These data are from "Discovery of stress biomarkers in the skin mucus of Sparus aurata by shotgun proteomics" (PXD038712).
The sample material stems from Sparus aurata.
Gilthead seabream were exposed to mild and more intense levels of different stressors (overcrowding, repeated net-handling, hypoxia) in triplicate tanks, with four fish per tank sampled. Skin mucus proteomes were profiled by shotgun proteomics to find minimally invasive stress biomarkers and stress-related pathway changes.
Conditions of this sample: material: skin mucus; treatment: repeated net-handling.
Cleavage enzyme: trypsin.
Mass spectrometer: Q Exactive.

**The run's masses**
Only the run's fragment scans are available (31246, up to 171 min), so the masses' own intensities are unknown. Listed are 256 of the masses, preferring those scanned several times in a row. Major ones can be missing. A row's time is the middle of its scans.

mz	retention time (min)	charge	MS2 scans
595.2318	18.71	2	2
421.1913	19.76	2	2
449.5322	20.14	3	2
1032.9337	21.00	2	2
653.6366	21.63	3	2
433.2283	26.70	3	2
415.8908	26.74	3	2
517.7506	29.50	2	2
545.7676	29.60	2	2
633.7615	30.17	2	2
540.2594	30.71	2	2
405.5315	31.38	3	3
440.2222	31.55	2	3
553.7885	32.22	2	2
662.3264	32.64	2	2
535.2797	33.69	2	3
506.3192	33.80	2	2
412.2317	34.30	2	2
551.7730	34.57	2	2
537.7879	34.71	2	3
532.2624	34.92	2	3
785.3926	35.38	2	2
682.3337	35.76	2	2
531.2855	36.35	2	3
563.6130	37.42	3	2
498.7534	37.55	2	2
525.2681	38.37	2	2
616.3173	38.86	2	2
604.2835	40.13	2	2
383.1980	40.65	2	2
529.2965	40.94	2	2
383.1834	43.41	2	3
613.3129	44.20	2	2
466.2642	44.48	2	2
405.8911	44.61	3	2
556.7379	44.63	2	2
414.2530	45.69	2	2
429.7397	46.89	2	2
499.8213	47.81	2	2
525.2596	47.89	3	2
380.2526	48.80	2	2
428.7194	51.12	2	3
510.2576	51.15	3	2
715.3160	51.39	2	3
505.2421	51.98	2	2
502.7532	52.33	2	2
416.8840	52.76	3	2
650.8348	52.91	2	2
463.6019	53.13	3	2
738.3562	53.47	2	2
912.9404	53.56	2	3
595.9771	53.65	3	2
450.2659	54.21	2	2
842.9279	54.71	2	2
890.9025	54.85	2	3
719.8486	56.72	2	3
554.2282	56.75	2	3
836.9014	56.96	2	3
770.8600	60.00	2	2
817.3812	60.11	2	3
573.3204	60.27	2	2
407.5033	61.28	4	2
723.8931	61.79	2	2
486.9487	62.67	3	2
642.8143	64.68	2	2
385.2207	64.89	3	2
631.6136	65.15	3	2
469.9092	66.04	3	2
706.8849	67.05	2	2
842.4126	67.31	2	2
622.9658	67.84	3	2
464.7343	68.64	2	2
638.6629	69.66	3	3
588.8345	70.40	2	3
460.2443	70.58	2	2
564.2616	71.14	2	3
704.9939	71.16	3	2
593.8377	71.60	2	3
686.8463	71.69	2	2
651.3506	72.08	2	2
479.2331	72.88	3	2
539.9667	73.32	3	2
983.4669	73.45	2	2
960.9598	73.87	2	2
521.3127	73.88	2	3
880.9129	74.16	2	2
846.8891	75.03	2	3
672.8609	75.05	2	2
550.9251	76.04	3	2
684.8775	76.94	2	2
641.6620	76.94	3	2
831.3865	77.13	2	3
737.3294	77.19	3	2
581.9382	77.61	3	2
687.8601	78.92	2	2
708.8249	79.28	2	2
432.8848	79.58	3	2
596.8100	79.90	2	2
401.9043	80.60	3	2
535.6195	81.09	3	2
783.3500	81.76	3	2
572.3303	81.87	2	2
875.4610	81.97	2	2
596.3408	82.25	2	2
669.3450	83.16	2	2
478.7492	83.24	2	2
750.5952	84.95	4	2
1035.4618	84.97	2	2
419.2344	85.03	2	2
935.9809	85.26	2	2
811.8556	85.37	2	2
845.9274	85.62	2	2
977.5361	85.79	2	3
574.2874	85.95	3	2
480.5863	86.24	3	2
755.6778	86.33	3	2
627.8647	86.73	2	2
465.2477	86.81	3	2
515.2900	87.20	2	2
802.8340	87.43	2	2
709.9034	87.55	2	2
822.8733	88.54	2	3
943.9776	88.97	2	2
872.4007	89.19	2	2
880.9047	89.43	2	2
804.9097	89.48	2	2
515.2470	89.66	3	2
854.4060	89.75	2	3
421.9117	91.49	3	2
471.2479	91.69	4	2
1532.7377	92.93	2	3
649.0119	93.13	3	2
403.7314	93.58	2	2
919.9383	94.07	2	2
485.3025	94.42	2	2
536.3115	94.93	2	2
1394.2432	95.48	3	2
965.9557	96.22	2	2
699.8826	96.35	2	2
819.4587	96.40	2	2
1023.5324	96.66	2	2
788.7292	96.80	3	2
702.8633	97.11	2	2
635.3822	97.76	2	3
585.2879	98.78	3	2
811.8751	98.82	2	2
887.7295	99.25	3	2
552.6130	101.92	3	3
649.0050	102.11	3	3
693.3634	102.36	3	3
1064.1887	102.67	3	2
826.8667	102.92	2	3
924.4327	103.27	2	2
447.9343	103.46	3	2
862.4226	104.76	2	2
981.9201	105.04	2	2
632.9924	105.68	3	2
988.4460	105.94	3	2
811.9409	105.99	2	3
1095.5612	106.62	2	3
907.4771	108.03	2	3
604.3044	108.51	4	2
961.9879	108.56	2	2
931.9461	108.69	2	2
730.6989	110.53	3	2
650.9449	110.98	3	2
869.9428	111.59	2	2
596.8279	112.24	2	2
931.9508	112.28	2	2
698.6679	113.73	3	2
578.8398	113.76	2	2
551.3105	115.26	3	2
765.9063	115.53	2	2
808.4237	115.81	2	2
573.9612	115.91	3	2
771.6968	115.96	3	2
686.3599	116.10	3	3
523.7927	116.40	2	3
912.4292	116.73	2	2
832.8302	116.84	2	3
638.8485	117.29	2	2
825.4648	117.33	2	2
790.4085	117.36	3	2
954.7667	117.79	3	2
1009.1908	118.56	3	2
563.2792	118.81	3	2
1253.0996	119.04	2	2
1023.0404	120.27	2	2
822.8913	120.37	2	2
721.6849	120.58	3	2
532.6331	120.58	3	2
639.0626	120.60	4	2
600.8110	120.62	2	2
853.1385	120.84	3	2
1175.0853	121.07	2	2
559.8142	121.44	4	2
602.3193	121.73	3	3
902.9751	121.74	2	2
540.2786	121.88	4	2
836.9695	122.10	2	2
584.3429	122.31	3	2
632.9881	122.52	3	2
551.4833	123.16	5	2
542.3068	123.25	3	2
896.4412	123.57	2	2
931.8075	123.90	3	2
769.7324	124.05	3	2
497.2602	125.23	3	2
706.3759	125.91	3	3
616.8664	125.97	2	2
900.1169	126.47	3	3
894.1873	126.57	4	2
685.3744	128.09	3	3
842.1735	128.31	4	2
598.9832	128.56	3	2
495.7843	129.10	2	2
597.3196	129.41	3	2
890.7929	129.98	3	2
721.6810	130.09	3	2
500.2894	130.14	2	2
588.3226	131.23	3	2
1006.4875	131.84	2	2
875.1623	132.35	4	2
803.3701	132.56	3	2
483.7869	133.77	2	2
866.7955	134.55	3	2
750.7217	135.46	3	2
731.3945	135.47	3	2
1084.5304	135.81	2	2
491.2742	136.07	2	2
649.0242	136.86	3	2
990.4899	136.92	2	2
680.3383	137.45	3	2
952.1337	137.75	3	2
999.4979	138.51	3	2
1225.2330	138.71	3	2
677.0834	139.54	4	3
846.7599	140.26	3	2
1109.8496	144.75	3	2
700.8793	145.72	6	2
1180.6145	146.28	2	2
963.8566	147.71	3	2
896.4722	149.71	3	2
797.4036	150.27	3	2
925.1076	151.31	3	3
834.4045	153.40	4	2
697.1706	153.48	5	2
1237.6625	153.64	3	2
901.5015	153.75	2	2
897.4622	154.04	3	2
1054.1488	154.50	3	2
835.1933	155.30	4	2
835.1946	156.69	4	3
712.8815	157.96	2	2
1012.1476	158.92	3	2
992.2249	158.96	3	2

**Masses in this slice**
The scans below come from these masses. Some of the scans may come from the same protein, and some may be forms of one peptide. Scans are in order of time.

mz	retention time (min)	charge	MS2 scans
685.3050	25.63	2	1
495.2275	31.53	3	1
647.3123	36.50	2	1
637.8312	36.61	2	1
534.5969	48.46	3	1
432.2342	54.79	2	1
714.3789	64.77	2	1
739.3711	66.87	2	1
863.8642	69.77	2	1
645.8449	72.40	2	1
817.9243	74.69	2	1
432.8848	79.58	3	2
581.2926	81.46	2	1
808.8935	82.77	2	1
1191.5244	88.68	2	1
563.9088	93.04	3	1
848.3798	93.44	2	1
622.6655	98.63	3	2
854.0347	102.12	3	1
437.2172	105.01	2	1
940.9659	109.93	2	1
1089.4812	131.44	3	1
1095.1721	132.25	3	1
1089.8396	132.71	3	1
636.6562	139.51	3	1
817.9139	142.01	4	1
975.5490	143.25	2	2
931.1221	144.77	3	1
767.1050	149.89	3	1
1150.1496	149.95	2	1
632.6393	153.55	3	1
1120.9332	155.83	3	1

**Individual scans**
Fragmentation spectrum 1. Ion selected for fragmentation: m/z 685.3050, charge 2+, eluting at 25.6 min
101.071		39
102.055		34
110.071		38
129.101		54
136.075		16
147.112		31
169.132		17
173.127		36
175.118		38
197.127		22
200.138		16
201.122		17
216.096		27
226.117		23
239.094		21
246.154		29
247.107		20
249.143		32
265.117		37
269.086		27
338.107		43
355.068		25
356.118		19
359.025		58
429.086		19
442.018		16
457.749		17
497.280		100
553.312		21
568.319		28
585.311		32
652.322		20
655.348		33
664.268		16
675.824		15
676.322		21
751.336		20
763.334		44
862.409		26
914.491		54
Proposed sequence: EYSQVVENC[+57.0215]NK
Probability correct: 0.90
Next best: none
Explained peaks: 101.071 Imm-Q | 102.055 a1 | 129.101 y1-H2O | 136.075 Imm-Y | 147.112 y1 | 265.117 a2 | 664.268 y5 | 763.334 y6 | 862.409 y7

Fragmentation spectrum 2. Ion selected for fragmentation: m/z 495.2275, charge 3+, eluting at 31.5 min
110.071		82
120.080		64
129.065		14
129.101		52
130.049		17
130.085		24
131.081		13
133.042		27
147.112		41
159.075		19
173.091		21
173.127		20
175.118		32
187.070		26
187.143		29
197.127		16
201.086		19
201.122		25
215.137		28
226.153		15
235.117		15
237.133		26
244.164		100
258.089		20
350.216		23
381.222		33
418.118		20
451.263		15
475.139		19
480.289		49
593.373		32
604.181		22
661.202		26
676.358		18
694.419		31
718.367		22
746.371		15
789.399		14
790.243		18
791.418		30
Proposed sequence: C[+57.0215]PC[+57.0215]GEGETLVHPK
Probability correct: 0.98
Next best: none
Explained peaks: 110.071 Imm-H | 129.101 y1-H2O | 130.085 y1-NH3 | 133.042 a1 | 147.112 y1 | 159.075 internal-GE-CO | 187.070 internal-GE | 187.143 internal-TL-CO | 197.127 internal-TL-H2O | 215.137 internal-TL | 226.153 y2-H2O | 235.117 internal-HP | 237.133 internal-VH | 244.164 y2 | 258.089 b2 | 350.216 internal-LVH | 381.222 y3 | 418.118 b3 | 451.263 internal-TLVH | 475.139 b4 | 480.289 y4 | 593.373 y5 | 604.181 b5 | 661.202 b6 | 694.419 y6 | 790.243 b7

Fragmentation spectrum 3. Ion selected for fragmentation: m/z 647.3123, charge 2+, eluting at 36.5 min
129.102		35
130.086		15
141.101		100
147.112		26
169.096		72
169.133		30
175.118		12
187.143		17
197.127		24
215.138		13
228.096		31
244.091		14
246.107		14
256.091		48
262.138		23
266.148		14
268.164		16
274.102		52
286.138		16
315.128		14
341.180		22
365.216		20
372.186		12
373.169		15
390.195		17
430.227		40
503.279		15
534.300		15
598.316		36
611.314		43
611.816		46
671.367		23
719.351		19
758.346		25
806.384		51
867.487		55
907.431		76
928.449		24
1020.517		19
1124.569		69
Proposed sequence: DGTLTSSEIQDK
Probability correct: 0.99
Next best: none
Explained peaks: 129.102 y1-H2O | 130.086 y1-NH3 | 147.112 y1 | 246.107 a3 | 256.091 b3-H2O | 262.138 y2 | 274.102 b3 | 372.186 y3-H2O | 373.169 y3-NH3 | 390.195 y3 | 503.279 y4 | 719.351 y6 | 806.384 y7 | 907.431 y8 | 1020.517 y9
Likely interfering peptide: APPVAVC[+57.0215]PAPADK (2+), giving 169.096 b2 | 266.148 b3 | 365.216 b4 | 430.227 y4 | 598.316 y6 | 758.346 y7 | 928.449 y9 | 1124.569 y11

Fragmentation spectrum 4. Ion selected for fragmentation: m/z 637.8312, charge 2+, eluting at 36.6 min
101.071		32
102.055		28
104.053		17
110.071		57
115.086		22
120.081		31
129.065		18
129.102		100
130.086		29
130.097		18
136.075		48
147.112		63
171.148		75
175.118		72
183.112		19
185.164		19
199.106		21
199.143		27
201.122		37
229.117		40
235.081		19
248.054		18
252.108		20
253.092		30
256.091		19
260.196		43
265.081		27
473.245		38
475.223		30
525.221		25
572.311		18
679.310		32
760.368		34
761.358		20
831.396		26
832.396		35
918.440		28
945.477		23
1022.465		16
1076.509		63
Proposed sequence: VVGTGTGMVSPNR
Probability correct: 0.99
Next best: none
Explained peaks: 104.053 Imm-M | 171.148 a2 | 175.118 y1 | 199.143 b2 | 473.245 y4 | 760.368 y7 | 918.440 y9 | 1076.509 y11

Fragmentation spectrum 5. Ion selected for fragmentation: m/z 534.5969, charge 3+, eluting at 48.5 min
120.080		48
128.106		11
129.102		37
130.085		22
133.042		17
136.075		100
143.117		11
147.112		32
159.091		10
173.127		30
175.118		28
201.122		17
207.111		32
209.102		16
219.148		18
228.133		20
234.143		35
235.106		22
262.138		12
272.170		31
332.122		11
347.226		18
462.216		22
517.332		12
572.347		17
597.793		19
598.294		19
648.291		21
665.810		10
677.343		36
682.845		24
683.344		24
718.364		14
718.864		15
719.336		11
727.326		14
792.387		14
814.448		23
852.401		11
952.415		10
Proposed sequence: VTAHQLC[+57.0215]DC[+57.0215]GIISK
Probability correct: 0.99
Next best: none
Explained peaks: 129.102 y1-H2O | 130.085 y1-NH3 | 133.042 Imm-C(cam) | 147.112 y1 | 173.127 a2 | 201.122 b2 | 234.143 y2 | 347.226 y3 | 517.332 y5 | 665.810 y11^2 | 719.336 b13-H2O^2 | 792.387 y7 | 952.415 y8

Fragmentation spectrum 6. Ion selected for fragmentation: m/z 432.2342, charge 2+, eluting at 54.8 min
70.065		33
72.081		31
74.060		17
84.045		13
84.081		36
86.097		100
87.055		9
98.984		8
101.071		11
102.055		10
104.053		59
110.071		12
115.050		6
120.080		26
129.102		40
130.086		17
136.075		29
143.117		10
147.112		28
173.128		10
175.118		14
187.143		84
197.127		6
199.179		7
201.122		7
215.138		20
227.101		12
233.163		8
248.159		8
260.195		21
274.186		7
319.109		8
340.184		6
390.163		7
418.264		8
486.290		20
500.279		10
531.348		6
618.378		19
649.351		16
Proposed sequence: GGMSLSALK
Probability correct: 0.90
Next best: none
Explained peaks: 84.081 Imm-K-NH3 | 86.097 Imm-L/I | 87.055 a2 | 104.053 Imm-M | 115.050 b2 | 129.102 y1-H2O | 130.086 y1-NH3 | 147.112 y1 | 201.122 y4-NH3^2 | 260.195 y2 | 418.264 y4 | 531.348 y5 | 618.378 y6

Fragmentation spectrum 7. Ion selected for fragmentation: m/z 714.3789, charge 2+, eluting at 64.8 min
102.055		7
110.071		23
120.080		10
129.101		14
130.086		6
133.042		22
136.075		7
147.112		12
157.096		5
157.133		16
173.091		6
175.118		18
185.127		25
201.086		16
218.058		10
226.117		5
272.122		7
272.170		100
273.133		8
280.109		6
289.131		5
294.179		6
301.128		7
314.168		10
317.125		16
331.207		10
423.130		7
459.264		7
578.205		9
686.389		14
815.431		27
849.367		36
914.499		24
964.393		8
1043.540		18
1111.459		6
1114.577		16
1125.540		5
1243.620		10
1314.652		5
Proposed sequence: IAEAEVENLQGVR
Probability correct: 0.99
Next best: none
Explained peaks: 102.055 Imm-E | 157.133 a2 | 175.118 y1 | 185.127 b2 | 272.122 internal-AEA | 314.168 b3 | 331.207 y3 | 459.264 y4 | 686.389 y6 | 815.431 y7 | 914.499 y8 | 1043.540 y9 | 1114.577 y10 | 1243.620 y11 | 1314.652 y12
Likely interfering peptide: VGC[+57.0215]FDPYSDDPR (2+), giving 157.096 b2 | 272.170 y2 | 317.125 b3 | 849.367 y7 | 964.393 y8 | 1111.459 y9

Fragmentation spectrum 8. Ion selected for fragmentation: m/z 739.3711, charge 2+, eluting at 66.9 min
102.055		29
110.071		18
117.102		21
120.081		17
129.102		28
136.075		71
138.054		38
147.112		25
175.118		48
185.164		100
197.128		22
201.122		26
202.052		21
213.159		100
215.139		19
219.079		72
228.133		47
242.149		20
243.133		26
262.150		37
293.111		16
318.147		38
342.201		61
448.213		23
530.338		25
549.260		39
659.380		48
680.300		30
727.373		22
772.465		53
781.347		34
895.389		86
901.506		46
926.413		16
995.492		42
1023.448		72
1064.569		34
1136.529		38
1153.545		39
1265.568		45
Proposed sequence: VLELQNTMTGESR
Probability correct: 0.99
Next best: none
Explained peaks: 102.055 Imm-E | 175.118 y1 | 185.164 a2 | 213.159 b2 | 215.139 internal-LE-CO | 242.149 internal-LQ | 243.133 internal-LE | 262.150 y2 | 342.201 b3 | 448.213 y4 | 549.260 y5 | 680.300 y6 | 781.347 y7 | 895.389 y8 | 1023.448 y9 | 1136.529 y10 | 1265.568 y11
Likely interfering peptide: VQVERDPEAEYEIENLKR (3+), giving 228.133 b2 | 530.338 y4 | 659.380 y5 | 727.373 b6 | 772.465 y6 | 901.506 y7 | 1064.569 y8 | 1153.545 b10

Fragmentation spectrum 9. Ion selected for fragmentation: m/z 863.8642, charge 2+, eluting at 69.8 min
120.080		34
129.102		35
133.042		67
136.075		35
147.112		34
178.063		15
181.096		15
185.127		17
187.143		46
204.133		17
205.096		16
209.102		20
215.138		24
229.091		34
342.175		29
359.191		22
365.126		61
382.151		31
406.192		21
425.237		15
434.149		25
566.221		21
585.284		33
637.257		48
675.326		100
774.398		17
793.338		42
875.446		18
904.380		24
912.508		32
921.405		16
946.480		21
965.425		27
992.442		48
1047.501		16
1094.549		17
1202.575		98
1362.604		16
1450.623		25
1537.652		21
Proposed sequence: FGC[+57.0215]C[+57.0215]PLAQGVAC[+57.0215]SDGK
Probability correct: 0.90
Next best: none
Explained peaks: 120.080 Imm-F | 129.102 y1-H2O | 133.042 Imm-C(cam) | 147.112 y1 | 204.133 y2 | 205.096 b2 | 365.126 b3 | 406.192 y4 | 566.221 y5 | 637.257 y6 | 904.380 y9-NH3 | 921.405 y9 | 992.442 y10 | 1202.575 y12 | 1362.604 y13
Likely interfering peptide: ALTGC[+57.0215]EFATVPNETSK (2+), giving 185.127 b2 | 675.326 y6 | 774.398 y7 | 875.446 y8 | 946.480 y9

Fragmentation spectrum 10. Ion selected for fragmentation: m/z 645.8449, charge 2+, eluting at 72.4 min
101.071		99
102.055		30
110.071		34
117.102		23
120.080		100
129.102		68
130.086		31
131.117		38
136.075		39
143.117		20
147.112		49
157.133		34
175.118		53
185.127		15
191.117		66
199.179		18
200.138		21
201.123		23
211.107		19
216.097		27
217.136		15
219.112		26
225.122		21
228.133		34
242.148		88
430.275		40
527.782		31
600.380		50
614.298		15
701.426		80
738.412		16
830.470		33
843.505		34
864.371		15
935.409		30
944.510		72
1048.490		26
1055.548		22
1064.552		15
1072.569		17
Proposed sequence: AFQNETGIAALR
Probability correct: 0.99
Next best: none
Explained peaks: 101.071 Imm-Q | 102.055 Imm-E | 120.080 Imm-F | 175.118 y1 | 191.117 a2 | 219.112 b2 | 242.148 internal-GIA | 430.275 y4 | 527.782 y10-H2O^2 | 600.380 y6 | 701.426 y7 | 830.470 y8 | 944.510 y9 | 1055.548 y10-NH3 | 1072.569 y10

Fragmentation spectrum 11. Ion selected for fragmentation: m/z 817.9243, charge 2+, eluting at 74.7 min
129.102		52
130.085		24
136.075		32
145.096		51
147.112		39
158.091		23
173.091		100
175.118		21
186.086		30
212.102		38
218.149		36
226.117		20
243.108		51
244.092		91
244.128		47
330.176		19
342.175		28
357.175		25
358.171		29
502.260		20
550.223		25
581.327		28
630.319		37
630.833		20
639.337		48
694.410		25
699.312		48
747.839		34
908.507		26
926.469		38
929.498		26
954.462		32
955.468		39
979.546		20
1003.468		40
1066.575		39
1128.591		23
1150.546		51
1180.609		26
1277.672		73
Proposed sequence: TAANPNSADVLYTVAK
Probability correct: 0.99
Next best: none
Explained peaks: 129.102 y1-H2O | 130.085 y1-NH3 | 136.075 Imm-Y | 145.096 a2 | 147.112 y1 | 158.091 internal-AN-CO | 173.091 b2 | 186.086 internal-AN | 212.102 internal-NP | 218.149 y2 | 226.117 b3-H2O | 244.128 b3 | 330.176 a4 | 358.171 b4 | 581.327 y5 | 639.337 y12^2 | 694.410 y6 | 908.507 y8 | 979.546 y9 | 1066.575 y10 | 1180.609 y11 | 1277.672 y12

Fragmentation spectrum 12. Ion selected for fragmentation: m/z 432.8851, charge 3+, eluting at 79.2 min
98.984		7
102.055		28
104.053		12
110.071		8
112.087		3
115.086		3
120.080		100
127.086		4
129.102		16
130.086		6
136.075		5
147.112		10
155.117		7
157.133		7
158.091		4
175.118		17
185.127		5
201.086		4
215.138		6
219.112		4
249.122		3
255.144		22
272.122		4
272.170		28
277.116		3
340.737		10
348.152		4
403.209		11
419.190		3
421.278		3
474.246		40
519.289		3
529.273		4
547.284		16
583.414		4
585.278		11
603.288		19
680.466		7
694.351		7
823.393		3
Proposed sequence: KFAEAFEAMPR
Probability correct: 0.99
Next best: none
Explained peaks: 102.055 Imm-E | 104.053 Imm-M | 112.087 Imm-R-NH3 | 120.080 Imm-F | 158.091 y1-NH3 | 175.118 y1 | 201.086 internal-AE | 219.112 internal-FA | 249.122 internal-FE-CO | 255.144 y2-NH3 | 272.122 internal-AEA | 272.170 y2 | 277.116 internal-FE | 348.152 internal-FAE | 403.209 y3 | 419.190 internal-FAEA | 474.246 y4 | 519.289 a5 | 529.273 b5-H2O | 547.284 b5 | 585.278 y5-H2O | 603.288 y5 | 694.351 b6 | 823.393 b7

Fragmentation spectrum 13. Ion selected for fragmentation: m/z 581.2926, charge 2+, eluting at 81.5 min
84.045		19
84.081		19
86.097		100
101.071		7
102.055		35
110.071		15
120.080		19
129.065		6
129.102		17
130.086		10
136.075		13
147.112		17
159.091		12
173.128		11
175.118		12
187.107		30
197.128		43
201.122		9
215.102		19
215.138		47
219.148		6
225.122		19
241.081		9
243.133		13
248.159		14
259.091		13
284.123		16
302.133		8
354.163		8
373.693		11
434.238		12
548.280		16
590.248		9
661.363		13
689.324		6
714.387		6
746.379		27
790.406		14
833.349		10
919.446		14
Proposed sequence: ELEELNWTK
Probability correct: 0.99
Next best: none
Explained peaks: 84.045 Imm-E-H2O | 84.081 Imm-K-NH3 | 86.097 Imm-L/I | 102.055 a1 | 129.102 y1-H2O | 130.086 y1-NH3 | 147.112 y1 | 159.091 Imm-W | 215.138 a2 | 225.122 b2-H2O | 241.081 internal-EE-H2O | 243.133 b2 | 248.159 y2 | 259.091 internal-EE | 354.163 b3-H2O | 434.238 y3 | 548.280 y4 | 661.363 y5 | 790.406 y6 | 919.446 y7

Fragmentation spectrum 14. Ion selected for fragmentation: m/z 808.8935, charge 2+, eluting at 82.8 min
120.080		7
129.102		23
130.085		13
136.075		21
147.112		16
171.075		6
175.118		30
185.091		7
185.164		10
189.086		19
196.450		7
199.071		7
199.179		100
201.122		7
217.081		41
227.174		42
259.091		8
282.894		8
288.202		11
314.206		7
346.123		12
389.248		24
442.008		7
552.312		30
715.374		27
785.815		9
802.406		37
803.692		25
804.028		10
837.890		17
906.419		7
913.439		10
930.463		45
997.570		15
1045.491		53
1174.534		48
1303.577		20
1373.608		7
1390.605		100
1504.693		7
Proposed sequence: LLSEEDQSYYTIR
Probability correct: 0.99
Next best: none
Explained peaks: 136.075 Imm-Y | 175.118 y1 | 189.086 internal-SE-CO | 199.071 internal-SE-H2O | 199.179 a2 | 201.122 internal-LS | 217.081 internal-SE | 227.174 b2 | 259.091 internal-EE | 288.202 y2 | 314.206 b3 | 346.123 internal-SEE | 389.248 y3 | 552.312 y4 | 715.374 y5 | 802.406 y6 | 913.439 y7-NH3 | 930.463 y7 | 1045.491 y8 | 1174.534 y9 | 1303.577 y10 | 1390.605 y11

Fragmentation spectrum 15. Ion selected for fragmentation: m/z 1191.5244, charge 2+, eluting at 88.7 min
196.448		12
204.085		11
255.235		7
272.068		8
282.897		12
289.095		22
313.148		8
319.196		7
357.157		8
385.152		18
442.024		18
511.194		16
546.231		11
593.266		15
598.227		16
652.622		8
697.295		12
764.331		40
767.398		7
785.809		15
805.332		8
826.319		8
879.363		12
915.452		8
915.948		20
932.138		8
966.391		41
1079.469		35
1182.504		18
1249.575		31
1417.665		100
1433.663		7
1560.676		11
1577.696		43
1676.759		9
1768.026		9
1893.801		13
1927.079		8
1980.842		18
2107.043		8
Proposed sequence: QC[+57.0215]ISGC[+57.0215]VC[+57.0215]PAGLLSDGNGGC[+57.0215]TAK
Probability correct: 0.99
Next best: none
Explained peaks: 272.068 b2-NH3 | 289.095 b2 | 319.196 y3 | 357.157 internal-VC[+57.0215]P | 385.152 b3-NH3 | 546.231 b5 | 593.266 y6 | 764.331 y8 | 805.332 b7 | 879.363 y9 | 966.391 y10 | 1079.469 y11 | 1182.504 prec-H2O^2 | 1249.575 y13 | 1417.665 y15 | 1560.676 y16-NH3 | 1577.696 y16 | 1676.759 y17 | 1893.801 y19 | 1980.842 y20

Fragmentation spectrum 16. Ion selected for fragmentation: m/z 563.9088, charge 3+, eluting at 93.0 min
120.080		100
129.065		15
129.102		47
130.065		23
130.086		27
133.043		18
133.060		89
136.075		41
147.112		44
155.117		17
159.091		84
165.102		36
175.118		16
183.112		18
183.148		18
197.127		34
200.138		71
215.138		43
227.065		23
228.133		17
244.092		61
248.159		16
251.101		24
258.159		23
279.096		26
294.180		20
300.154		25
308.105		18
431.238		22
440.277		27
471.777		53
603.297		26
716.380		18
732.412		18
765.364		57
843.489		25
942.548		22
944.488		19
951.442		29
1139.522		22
Proposed sequence: DQFC[+57.0215]STWGNYHFK
Probability correct: 0.99
Next best: none
Explained peaks: 120.080 Imm-F | 129.102 y1-H2O | 130.086 y1-NH3 | 133.043 Imm-C(cam) | 136.075 Imm-Y | 147.112 y1 | 159.091 Imm-W | 227.065 b2-NH3 | 244.092 b2 | 294.180 y2 | 431.238 y3 | 765.364 y6 | 951.442 y7 | 1139.522 y9

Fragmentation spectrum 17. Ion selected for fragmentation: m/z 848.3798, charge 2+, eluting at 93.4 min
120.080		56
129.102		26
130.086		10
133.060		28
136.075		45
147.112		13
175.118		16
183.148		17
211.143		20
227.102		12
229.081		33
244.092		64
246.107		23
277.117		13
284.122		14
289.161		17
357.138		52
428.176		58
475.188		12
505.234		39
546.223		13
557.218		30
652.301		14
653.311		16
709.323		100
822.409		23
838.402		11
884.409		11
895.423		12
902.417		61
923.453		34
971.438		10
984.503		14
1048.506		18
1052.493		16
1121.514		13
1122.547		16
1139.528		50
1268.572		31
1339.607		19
Proposed sequence: [+42.0106]-ADQAESETIGFSENR
Probability correct: 0.99
Next best: none
Explained peaks: 120.080 Imm-F | 175.118 y1 | 229.081 b2 | 244.092 internal-DQ | 289.161 y2 | 357.138 b3 | 428.176 b4 | 505.234 y4 | 557.218 b5 | 652.301 y5 | 709.323 y6 | 822.409 y7 | 923.453 y8 | 1052.493 y9 | 1121.514 y10-H2O | 1139.528 y10 | 1268.572 y11 | 1339.607 y12

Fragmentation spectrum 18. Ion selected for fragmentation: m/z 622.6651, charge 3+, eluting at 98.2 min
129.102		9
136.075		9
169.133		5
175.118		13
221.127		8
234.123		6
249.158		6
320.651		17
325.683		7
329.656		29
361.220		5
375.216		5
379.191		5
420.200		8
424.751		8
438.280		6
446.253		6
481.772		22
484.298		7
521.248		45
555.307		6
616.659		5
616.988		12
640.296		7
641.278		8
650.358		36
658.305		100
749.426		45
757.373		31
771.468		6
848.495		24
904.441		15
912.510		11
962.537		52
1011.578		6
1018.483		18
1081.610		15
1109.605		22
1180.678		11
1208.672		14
Proposed sequence: APIRPDVVNFVHTNMR
Probability correct: 0.99
Next best: none
Explained peaks: 175.118 y1 | 320.651 y5-H2O^2 | 325.683 b6^2 | 329.656 y5^2 | 375.216 b7^2 | 379.191 y6^2 | 420.200 y3 | 424.751 b8^2 | 438.280 b4 | 481.772 b9^2 | 521.248 y4 | 555.307 b10^2 | 616.659 prec-H2O^3 | 616.988 prec-NH3^3 | 640.296 y5-H2O | 641.278 y5-NH3 | 650.358 b6 | 658.305 y5 | 749.426 b7 | 757.373 y6 | 848.495 b8 | 904.441 y7 | 962.537 b9 | 1018.483 y8 | 1081.610 a10 | 1109.605 b10 | 1180.678 a11 | 1208.672 b11

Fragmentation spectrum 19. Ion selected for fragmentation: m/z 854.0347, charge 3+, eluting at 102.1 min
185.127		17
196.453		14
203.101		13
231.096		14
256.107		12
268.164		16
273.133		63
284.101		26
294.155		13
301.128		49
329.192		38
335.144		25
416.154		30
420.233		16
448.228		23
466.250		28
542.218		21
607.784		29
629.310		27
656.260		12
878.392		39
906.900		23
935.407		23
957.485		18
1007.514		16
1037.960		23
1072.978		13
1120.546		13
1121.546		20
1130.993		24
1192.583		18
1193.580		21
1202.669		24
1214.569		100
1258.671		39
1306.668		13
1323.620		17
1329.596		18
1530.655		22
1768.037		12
Proposed sequence: NWDAGFGGPGASNDPC[+57.0215]SQIYHGPR
Probability correct: 0.90
Next best: none
Explained peaks: 273.133 a2 | 284.101 b2-NH3 | 301.128 b2 | 329.192 y3 | 416.154 b3 | 466.250 y4 | 542.218 internal-PGASND | 607.784 y10^2 | 629.310 y5 | 878.392 y16^2 | 906.900 y17^2 | 935.407 y18^2 | 957.485 y8 | 1072.978 y21^2 | 1214.569 y10 | 1329.596 y11 | 1530.655 y13

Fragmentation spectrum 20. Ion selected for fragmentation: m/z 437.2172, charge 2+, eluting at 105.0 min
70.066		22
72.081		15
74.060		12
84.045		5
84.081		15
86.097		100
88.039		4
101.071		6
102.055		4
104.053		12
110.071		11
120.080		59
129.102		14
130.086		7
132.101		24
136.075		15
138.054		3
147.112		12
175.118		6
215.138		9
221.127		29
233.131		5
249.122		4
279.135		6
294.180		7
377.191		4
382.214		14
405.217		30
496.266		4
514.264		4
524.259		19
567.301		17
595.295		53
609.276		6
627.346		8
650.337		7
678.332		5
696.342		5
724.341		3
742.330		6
Proposed sequence: RAHTEM[+15.9949]I
Probability correct: 0.75
Next best: none
Explained peaks: 74.060 Imm-T | 84.045 Imm-E-H2O | 86.097 Imm-L/I | 102.055 Imm-E | 104.053 Imm-M | 110.071 Imm-H | 132.101 y1 | 215.138 y2-CH4SO | 279.135 y2 | 405.217 prec-CH4SO^2 | 567.301 a5 | 595.295 b5 | 678.332 b6-CH4SO | 742.330 b6

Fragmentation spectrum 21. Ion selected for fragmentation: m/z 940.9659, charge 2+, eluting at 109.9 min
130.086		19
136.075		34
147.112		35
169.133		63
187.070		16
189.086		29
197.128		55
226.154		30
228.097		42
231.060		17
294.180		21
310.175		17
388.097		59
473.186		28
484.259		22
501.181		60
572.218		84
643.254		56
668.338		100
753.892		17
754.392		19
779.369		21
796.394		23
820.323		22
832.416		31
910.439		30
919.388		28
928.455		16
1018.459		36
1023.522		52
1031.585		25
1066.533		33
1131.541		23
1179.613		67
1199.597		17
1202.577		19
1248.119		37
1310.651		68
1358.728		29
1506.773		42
Proposed sequence: STGEPVMGVINQPFNYK
Probability correct: 0.99
Next best: none
Explained peaks: 130.086 y1-NH3 | 136.075 Imm-Y | 147.112 y1 | 169.133 internal-PV-CO | 187.070 internal-GE | 189.086 b2 | 197.128 internal-PV | 228.097 b3-H2O | 310.175 y2 | 484.259 internal-PVMGV | 668.338 y5 | 753.892 y13^2 | 754.392 y13^2 iso1 | 779.369 y6-NH3 | 796.394 y6 | 910.439 y7 | 1023.522 y8 | 1179.613 y10 | 1506.773 y13

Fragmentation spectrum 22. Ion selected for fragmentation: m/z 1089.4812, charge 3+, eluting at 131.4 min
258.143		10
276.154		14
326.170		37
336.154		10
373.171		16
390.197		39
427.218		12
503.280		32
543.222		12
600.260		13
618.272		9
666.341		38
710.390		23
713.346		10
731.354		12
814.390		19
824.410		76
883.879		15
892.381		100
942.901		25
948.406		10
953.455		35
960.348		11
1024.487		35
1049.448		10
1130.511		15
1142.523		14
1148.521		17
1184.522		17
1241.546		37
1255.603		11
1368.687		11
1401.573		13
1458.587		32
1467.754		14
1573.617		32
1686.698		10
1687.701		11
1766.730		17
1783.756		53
Proposed sequence: SLSQSDLTC[+57.0215]GVSFTPLDGC[+57.0215]GC[+57.0215]AEGTYLNEK
Probability correct: 0.99
Next best: none
Explained peaks: 258.143 y2-H2O | 276.154 y2 | 326.170 internal-PLD | 336.154 internal-SFT | 373.171 y3-NH3 | 390.197 y3 | 427.218 internal-TPLD | 503.280 y4 | 543.222 internal-PLDGC[+57.0215] | 600.260 b6-H2O | 618.272 b6 | 666.341 y5 | 713.346 b7-H2O | 731.354 b7 | 814.390 b8-H2O | 824.410 y7 | 883.879 y16-NH3^2 | 892.381 y16^2 | 942.901 y17^2 | 953.455 y8 | 1024.487 y9 | 1049.448 b10 | 1130.511 b11-H2O | 1148.521 b11 | 1184.522 y10 | 1241.546 y11 | 1401.573 y12 | 1458.587 y13 | 1573.617 y14 | 1686.698 y15 | 1687.701 y15 iso1 | 1766.730 y16-NH3 | 1783.756 y16

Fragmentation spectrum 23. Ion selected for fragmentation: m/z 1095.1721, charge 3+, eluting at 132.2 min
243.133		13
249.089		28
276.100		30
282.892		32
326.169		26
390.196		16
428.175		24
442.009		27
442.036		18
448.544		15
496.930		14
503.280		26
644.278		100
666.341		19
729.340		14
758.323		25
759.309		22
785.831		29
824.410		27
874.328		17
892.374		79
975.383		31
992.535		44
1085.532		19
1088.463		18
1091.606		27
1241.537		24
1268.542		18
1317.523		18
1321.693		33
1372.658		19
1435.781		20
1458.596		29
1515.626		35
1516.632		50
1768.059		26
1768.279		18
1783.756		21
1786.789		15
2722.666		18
Proposed sequence: M[+15.9949]TAPTPEEMGHC[+57.0215]DNVYLTEVGDTQVVVFK
Probability correct: 0.45
Next best: MTAPTPEEM[+15.9949]GHC[+57.0215]DNVYLTEVGDTQVVVFK (confidence 0.15)
The doubt is over which residue is modified.
Explained peaks (top candidate): 249.089 b2 | 992.535 y9 | 1091.606 y10 | 1321.693 y12

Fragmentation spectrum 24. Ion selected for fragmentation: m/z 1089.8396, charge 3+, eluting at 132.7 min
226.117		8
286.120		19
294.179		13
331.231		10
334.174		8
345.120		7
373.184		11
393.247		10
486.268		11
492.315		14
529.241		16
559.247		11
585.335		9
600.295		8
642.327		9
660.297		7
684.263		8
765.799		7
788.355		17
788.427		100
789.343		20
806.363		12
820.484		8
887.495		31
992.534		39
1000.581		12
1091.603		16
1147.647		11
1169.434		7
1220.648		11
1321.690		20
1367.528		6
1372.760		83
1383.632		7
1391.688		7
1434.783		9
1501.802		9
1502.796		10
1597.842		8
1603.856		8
Proposed sequence: MTAPTPEEMGHC[+57.0215]DNVYLTEVGDTQVVVFK
Probability correct: 0.90
Next best: none
Explained peaks: 286.120 b3-H2O | 294.179 y2 | 393.247 y3 | 492.315 y4 | 820.484 y7 | 992.534 y9 | 1091.603 y10 | 1220.648 y11 | 1321.690 y12 | 1383.632 y24^2 | 1434.783 y13 | 1597.842 y14
Likely interfering peptide: LGYAGNTEPQFIVPSC[+57.0215]IAIK (2+), giving 331.231 y3 | 334.174 b3 | 788.427 y7 | 806.363 b8 | 887.495 y8 | 1000.581 y9 | 1147.647 y10 | 1372.760 y12 | 1501.802 y13

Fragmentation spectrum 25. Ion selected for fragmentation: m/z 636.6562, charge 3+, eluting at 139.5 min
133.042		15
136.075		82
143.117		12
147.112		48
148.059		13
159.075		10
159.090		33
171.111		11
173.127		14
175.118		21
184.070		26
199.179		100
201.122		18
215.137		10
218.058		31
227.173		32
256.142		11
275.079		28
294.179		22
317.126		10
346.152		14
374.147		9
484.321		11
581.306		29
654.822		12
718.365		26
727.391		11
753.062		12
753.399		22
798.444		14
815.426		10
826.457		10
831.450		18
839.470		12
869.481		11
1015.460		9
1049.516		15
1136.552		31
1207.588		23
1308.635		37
Proposed sequence: ILGC[+57.0215]GVTASSMLHGMVFK
Probability correct: 0.99
Next best: none
Explained peaks: 133.042 Imm-C(cam) | 143.117 internal-LG-CO | 147.112 y1 | 159.075 internal-AS | 171.111 internal-LG | 173.127 internal-VT-CO | 199.179 a2 | 201.122 internal-VT | 218.058 internal-GC[+57.0215] | 227.173 b2 | 275.079 internal-GC[+57.0215]G | 294.179 y2 | 317.126 internal-C[+57.0215]GV | 374.147 internal-GC[+57.0215]GV | 581.306 y5 | 654.822 y12^2 | 718.365 y6 | 831.450 y7 | 1049.516 y9 | 1136.552 y10 | 1207.588 y11 | 1308.635 y12

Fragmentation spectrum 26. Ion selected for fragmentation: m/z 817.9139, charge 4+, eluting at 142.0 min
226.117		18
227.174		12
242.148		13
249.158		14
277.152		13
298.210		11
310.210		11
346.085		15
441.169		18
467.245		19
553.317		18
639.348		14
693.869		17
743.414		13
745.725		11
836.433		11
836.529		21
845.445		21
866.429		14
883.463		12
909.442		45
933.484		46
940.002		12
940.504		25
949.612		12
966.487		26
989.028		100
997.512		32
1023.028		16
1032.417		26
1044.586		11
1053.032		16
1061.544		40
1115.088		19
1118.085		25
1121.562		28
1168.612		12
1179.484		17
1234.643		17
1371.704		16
Proposed sequence: IYAEDPNNDFLPGAGPLLHLSTPPADQHIR
Probability correct: 0.90
Next best: none
Explained peaks: 226.117 internal-PGA | 227.174 internal-LL | 249.158 a2 | 277.152 b2 | 441.169 internal-DPNN | 467.245 y8^2 | 553.317 y4 | 836.433 y7 | 933.484 y8 | 940.504 y18^2 | 989.028 y19^2 | 1032.417 b9 | 1121.562 y10 | 1179.484 b10 | 1234.643 y11 | 1371.704 y12

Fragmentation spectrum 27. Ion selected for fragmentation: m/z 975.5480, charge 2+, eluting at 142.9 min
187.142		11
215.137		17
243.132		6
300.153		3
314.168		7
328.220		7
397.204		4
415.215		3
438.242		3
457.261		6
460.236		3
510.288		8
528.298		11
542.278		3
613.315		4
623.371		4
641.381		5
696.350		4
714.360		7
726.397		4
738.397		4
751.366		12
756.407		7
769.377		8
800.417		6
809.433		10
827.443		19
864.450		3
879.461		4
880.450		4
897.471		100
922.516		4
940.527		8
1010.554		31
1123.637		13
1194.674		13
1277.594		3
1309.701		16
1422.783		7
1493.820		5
Proposed sequence: TLLEALDAILPPSRPTDK
Probability correct: 0.90
Next best: none
Explained peaks: 187.142 a2 | 215.137 b2 | 243.132 internal-LE | 300.153 internal-ALD | 314.168 internal-LEA | 328.220 b3 | 438.242 internal-PPSR | 457.261 b4 | 460.236 y4 | 510.288 b5-H2O | 528.298 b5 | 623.371 b6-H2O | 641.381 b6 | 738.397 b7-H2O | 756.407 b7 | 800.417 y7 | 809.433 b8-H2O | 827.443 b8 | 879.461 y8-H2O | 880.450 y8-NH3 | 897.471 y8 | 922.516 b9-H2O | 940.527 b9 | 1010.554 y9 | 1123.637 y10 | 1194.674 y11 | 1309.701 y12 | 1422.783 y13 | 1493.820 y14

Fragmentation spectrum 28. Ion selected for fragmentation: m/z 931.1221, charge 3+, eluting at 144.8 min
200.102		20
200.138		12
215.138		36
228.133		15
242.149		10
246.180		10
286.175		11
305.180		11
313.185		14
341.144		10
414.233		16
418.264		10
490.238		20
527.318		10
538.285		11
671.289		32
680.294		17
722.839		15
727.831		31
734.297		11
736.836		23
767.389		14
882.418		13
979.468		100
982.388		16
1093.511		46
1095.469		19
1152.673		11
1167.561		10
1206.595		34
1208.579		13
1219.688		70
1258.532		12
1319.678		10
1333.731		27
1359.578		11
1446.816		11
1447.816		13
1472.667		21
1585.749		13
Proposed sequence: C[+39.9949]KDDELTHIYTLILNPDQTYEVK
Probability correct: 0.65
Next best: none
Explained peaks: 200.138 internal-LN-CO | 215.138 internal-LT | 228.133 internal-LN | 246.180 y2 | 341.144 internal-PDQ | 490.238 y8^2 | 538.285 y4 | 671.289 b11-H2O^2 | 680.294 b11^2 | 727.831 b12-H2O^2 | 734.297 internal-PDQTYE | 736.836 b12^2 | 767.389 y6 | 882.418 y7 | 979.468 y8 | 982.388 b8 | 1093.511 y9 | 1095.469 b9 | 1206.595 y10 | 1258.532 b10 | 1319.678 y11 | 1359.578 b11 | 1472.667 b12 | 1585.749 b13

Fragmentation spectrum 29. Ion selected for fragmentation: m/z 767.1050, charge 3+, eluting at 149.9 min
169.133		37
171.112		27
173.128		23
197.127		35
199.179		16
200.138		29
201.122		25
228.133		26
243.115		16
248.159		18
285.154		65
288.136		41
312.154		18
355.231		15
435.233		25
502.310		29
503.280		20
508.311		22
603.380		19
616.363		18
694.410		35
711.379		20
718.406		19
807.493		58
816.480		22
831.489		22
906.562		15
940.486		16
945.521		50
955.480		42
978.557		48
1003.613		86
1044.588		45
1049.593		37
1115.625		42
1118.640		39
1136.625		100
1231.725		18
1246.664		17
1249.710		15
Proposed sequence: LLQAQESAGGILDPVLSVFLTK
Probability correct: 0.90
Next best: none
Explained peaks: 199.179 a2 | 228.133 internal-GGI | 248.159 y2 | 312.154 internal-DPV | 355.231 b3 | 502.310 y9^2 | 508.311 y4 | 616.363 y11^2 | 694.410 y6 | 807.493 y7 | 906.562 y8 | 955.480 b10 | 1003.613 y9 | 1118.640 y10 | 1231.725 y11

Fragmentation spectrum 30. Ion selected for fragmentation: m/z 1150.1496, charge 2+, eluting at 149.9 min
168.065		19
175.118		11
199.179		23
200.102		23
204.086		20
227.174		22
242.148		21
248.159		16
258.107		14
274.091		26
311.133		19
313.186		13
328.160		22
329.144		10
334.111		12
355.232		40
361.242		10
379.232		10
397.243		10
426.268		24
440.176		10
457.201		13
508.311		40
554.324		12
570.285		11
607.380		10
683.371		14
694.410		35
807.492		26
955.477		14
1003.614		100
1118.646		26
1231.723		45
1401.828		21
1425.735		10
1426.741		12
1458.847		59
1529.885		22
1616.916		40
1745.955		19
The same neutral mass as scan 29, in a different charge state and at about the same time. Recurring here: that scan's b10, y2, y4, y6, y7, y9, y10 and y11.
Proposed sequence: LLQAQESAGGILDPVLSVFLTK
Probability correct: 0.99
Next best: none
Explained peaks: 199.179 a2 | 200.102 internal-QA | 227.174 b2 | 242.148 internal-LQ | 248.159 y2 | 258.107 internal-QE | 311.133 internal-AQE-H2O | 313.186 internal-LQA | 328.160 internal-QAQ | 329.144 internal-AQE | 355.232 b3 | 361.242 y3 | 397.243 internal-PVLS | 426.268 b4 | 457.201 internal-QAQE | 508.311 y4 | 554.324 b5 | 607.380 y5 | 683.371 b6 | 694.410 y6 | 807.492 y7 | 955.477 b10 | 1003.614 y9 | 1118.646 y10 | 1231.723 y11 | 1401.828 y13 | 1458.847 y14 | 1529.885 y15 | 1616.916 y16 | 1745.955 y17

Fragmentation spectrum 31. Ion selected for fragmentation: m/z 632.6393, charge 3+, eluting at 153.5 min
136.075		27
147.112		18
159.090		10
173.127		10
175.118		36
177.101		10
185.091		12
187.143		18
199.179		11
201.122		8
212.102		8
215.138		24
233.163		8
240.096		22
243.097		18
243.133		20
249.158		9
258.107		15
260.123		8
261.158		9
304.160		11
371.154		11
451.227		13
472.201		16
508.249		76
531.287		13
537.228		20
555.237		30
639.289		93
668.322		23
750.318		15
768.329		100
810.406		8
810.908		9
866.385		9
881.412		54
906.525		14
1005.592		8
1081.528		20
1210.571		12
Proposed sequence: [+42.0106]-AEQTTLESLLEMGFER
Probability correct: 0.99
Next best: none
Explained peaks: 173.127 internal-SL-CO | 175.118 y1 | 187.143 internal-TL-CO | 201.122 internal-SL | 215.138 internal-TL | 240.096 internal-EQ-H2O | 243.097 b2 | 243.133 internal-LE | 258.107 internal-EQ | 304.160 y2 | 371.154 b3 | 451.227 y3 | 472.201 b4 | 508.249 y4 | 555.237 b5-H2O | 639.289 y5 | 668.322 b6-H2O | 750.318 y6-H2O | 768.329 y6 | 881.412 y7 | 1081.528 y9 | 1210.571 y10

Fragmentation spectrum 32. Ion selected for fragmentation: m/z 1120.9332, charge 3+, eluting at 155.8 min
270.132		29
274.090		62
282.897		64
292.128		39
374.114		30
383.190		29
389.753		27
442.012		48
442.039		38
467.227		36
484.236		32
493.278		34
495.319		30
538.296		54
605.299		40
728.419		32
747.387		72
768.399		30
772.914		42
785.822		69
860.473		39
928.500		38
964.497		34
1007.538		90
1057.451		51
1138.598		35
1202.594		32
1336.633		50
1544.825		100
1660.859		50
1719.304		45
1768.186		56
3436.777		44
Proposed sequence: GTTLELLEAQAASGFIVDPVNNIFLTVEEAAK
Probability correct: 0.60
Next best: none
Explained peaks: 292.128 internal-SGF | 484.236 b5-H2O | 538.296 internal-PVNNI | 728.419 b7 | 747.387 y7 | 772.914 y14^2 | 860.473 y8 | 928.500 b9 | 1007.538 y9 | 1544.825 y14

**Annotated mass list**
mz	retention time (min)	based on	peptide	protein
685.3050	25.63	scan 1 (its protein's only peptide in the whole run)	EYSQVVENC[+57.0215]NK	FKBP5 (rests on one peptide)
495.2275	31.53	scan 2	C[+57.0215]PC[+57.0215]GEGETLVHPK	VWFD domain-containing protein (A0A671WTC0)
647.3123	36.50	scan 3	DGTLTSSEIQDK	DSP
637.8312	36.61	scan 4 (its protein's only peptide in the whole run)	VVGTGTGMVSPNR	HMGXB4 (rests on one peptide)
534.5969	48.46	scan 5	VTAHQLC[+57.0215]DC[+57.0215]GIISK	DSP
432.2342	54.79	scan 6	GGMSLSALK	Histone H1 (A0A671VCQ7)
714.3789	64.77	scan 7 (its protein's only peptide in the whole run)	IAEAEVENLQGVR	OTUD6B (rests on one peptide)
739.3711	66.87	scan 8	VLELQNTMTGESR	PTPN2
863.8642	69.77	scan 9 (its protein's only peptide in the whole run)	FGC[+57.0215]C[+57.0215]PLAQGVAC[+57.0215]SDGK	grna (rests on one peptide)
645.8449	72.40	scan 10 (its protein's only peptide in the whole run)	AFQNETGIAALR	TBC1D9B (rests on one peptide)
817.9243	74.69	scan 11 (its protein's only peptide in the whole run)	TAANPNSADVLYTVAK	KASH domain-containing protein (A0A671VM03) (rests on one peptide)
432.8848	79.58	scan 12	KFAEAFEAMPR	CCT8
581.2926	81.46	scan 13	ELEELNWTK	DSP
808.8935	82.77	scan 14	LLSEEDQSYYTIR	PTPN2
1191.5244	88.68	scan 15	QC[+57.0215]ISGC[+57.0215]VC[+57.0215]PAGLLSDGNGGC[+57.0215]TAK	VWFD domain-containing protein (A0A671WTC0)
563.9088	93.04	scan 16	DQFC[+57.0215]STWGNYHFK	VWFD domain-containing protein (A0A671WTC0)
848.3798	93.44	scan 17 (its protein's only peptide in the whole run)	[+42.0106]-ADQAESETIGFSENR	TCERG1 (rests on one peptide)
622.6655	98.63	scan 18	APIRPDVVNFVHTNMR	RPL4
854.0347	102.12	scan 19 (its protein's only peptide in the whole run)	NWDAGFGGPGASNDPC[+57.0215]SQIYHGPR	CPA1 (rests on one peptide)
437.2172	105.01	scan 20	RAHTEM[+15.9949]I (uncertain)	Formin-like protein 13 (A0A671U026), if the peptide is right
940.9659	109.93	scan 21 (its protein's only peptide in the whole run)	STGEPVMGVINQPFNYK	INPP1 (rests on one peptide)
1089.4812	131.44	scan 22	SLSQSDLTC[+57.0215]GVSFTPLDGC[+57.0215]GC[+57.0215]AEGTYLNEK	VWFD domain-containing protein (A0A671WTC0)
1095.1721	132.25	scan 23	M[+15.9949]TAPTPEEMGHC[+57.0215]DNVYLTEVGDTQVVVFK (only a guess)	CCT8, if the peptide is right
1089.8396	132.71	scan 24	MTAPTPEEMGHC[+57.0215]DNVYLTEVGDTQVVVFK	CCT8
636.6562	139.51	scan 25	ILGC[+57.0215]GVTASSMLHGMVFK	CCT8
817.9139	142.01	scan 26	IYAEDPNNDFLPGAGPLLHLSTPPADQHIR	MCCC1
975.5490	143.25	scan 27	TLLEALDAILPPSRPTDK	Elongation factor 1-alpha (A0A671YTW0)
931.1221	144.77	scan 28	C[+39.9949]KDDELTHIYTLILNPDQTYEVK (uncertain)	calr3b, if the peptide is right
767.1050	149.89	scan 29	LLQAQESAGGILDPVLSVFLTK	DSP
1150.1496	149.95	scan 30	LLQAQESAGGILDPVLSVFLTK	DSP
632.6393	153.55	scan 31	[+42.0106]-AEQTTLESLLEMGFER	ubxn1
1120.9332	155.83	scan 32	GTTLELLEAQAASGFIVDPVNNIFLTVEEAAK (uncertain)	DSP, if the peptide is right

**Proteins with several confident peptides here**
- Scans 2, 15, 16 and 22: 4 peptides of VWFD domain-containing protein (A0A671WTC0). These scans cover residues 1-13, 645-674, 683-695 and 759-781 of its 1322 residues.
- Scans 3, 5, 13, 29 and 30: 4 peptides of Desmoplakin (DSP, A0A671Y523). These scans cover residues 1154-1162, 1820-1833, 1969-1990 and 2083-2094 of its 2715 residues. Scan 32 may belong here too.
- Scans 8 and 14: 2 peptides of Tyrosine-protein phosphatase non-receptor type (PTPN2, A0A671V6E3). These scans cover residues 142-167 of its 417 residues.
- Scans 12, 24 and 25: 3 peptides of T-complex protein 1 subunit theta (CCT8, A0A671WRU4). These scans cover residues 207-224, 336-364 and 440-450 of its 557 residues. Scan 23 may belong here too.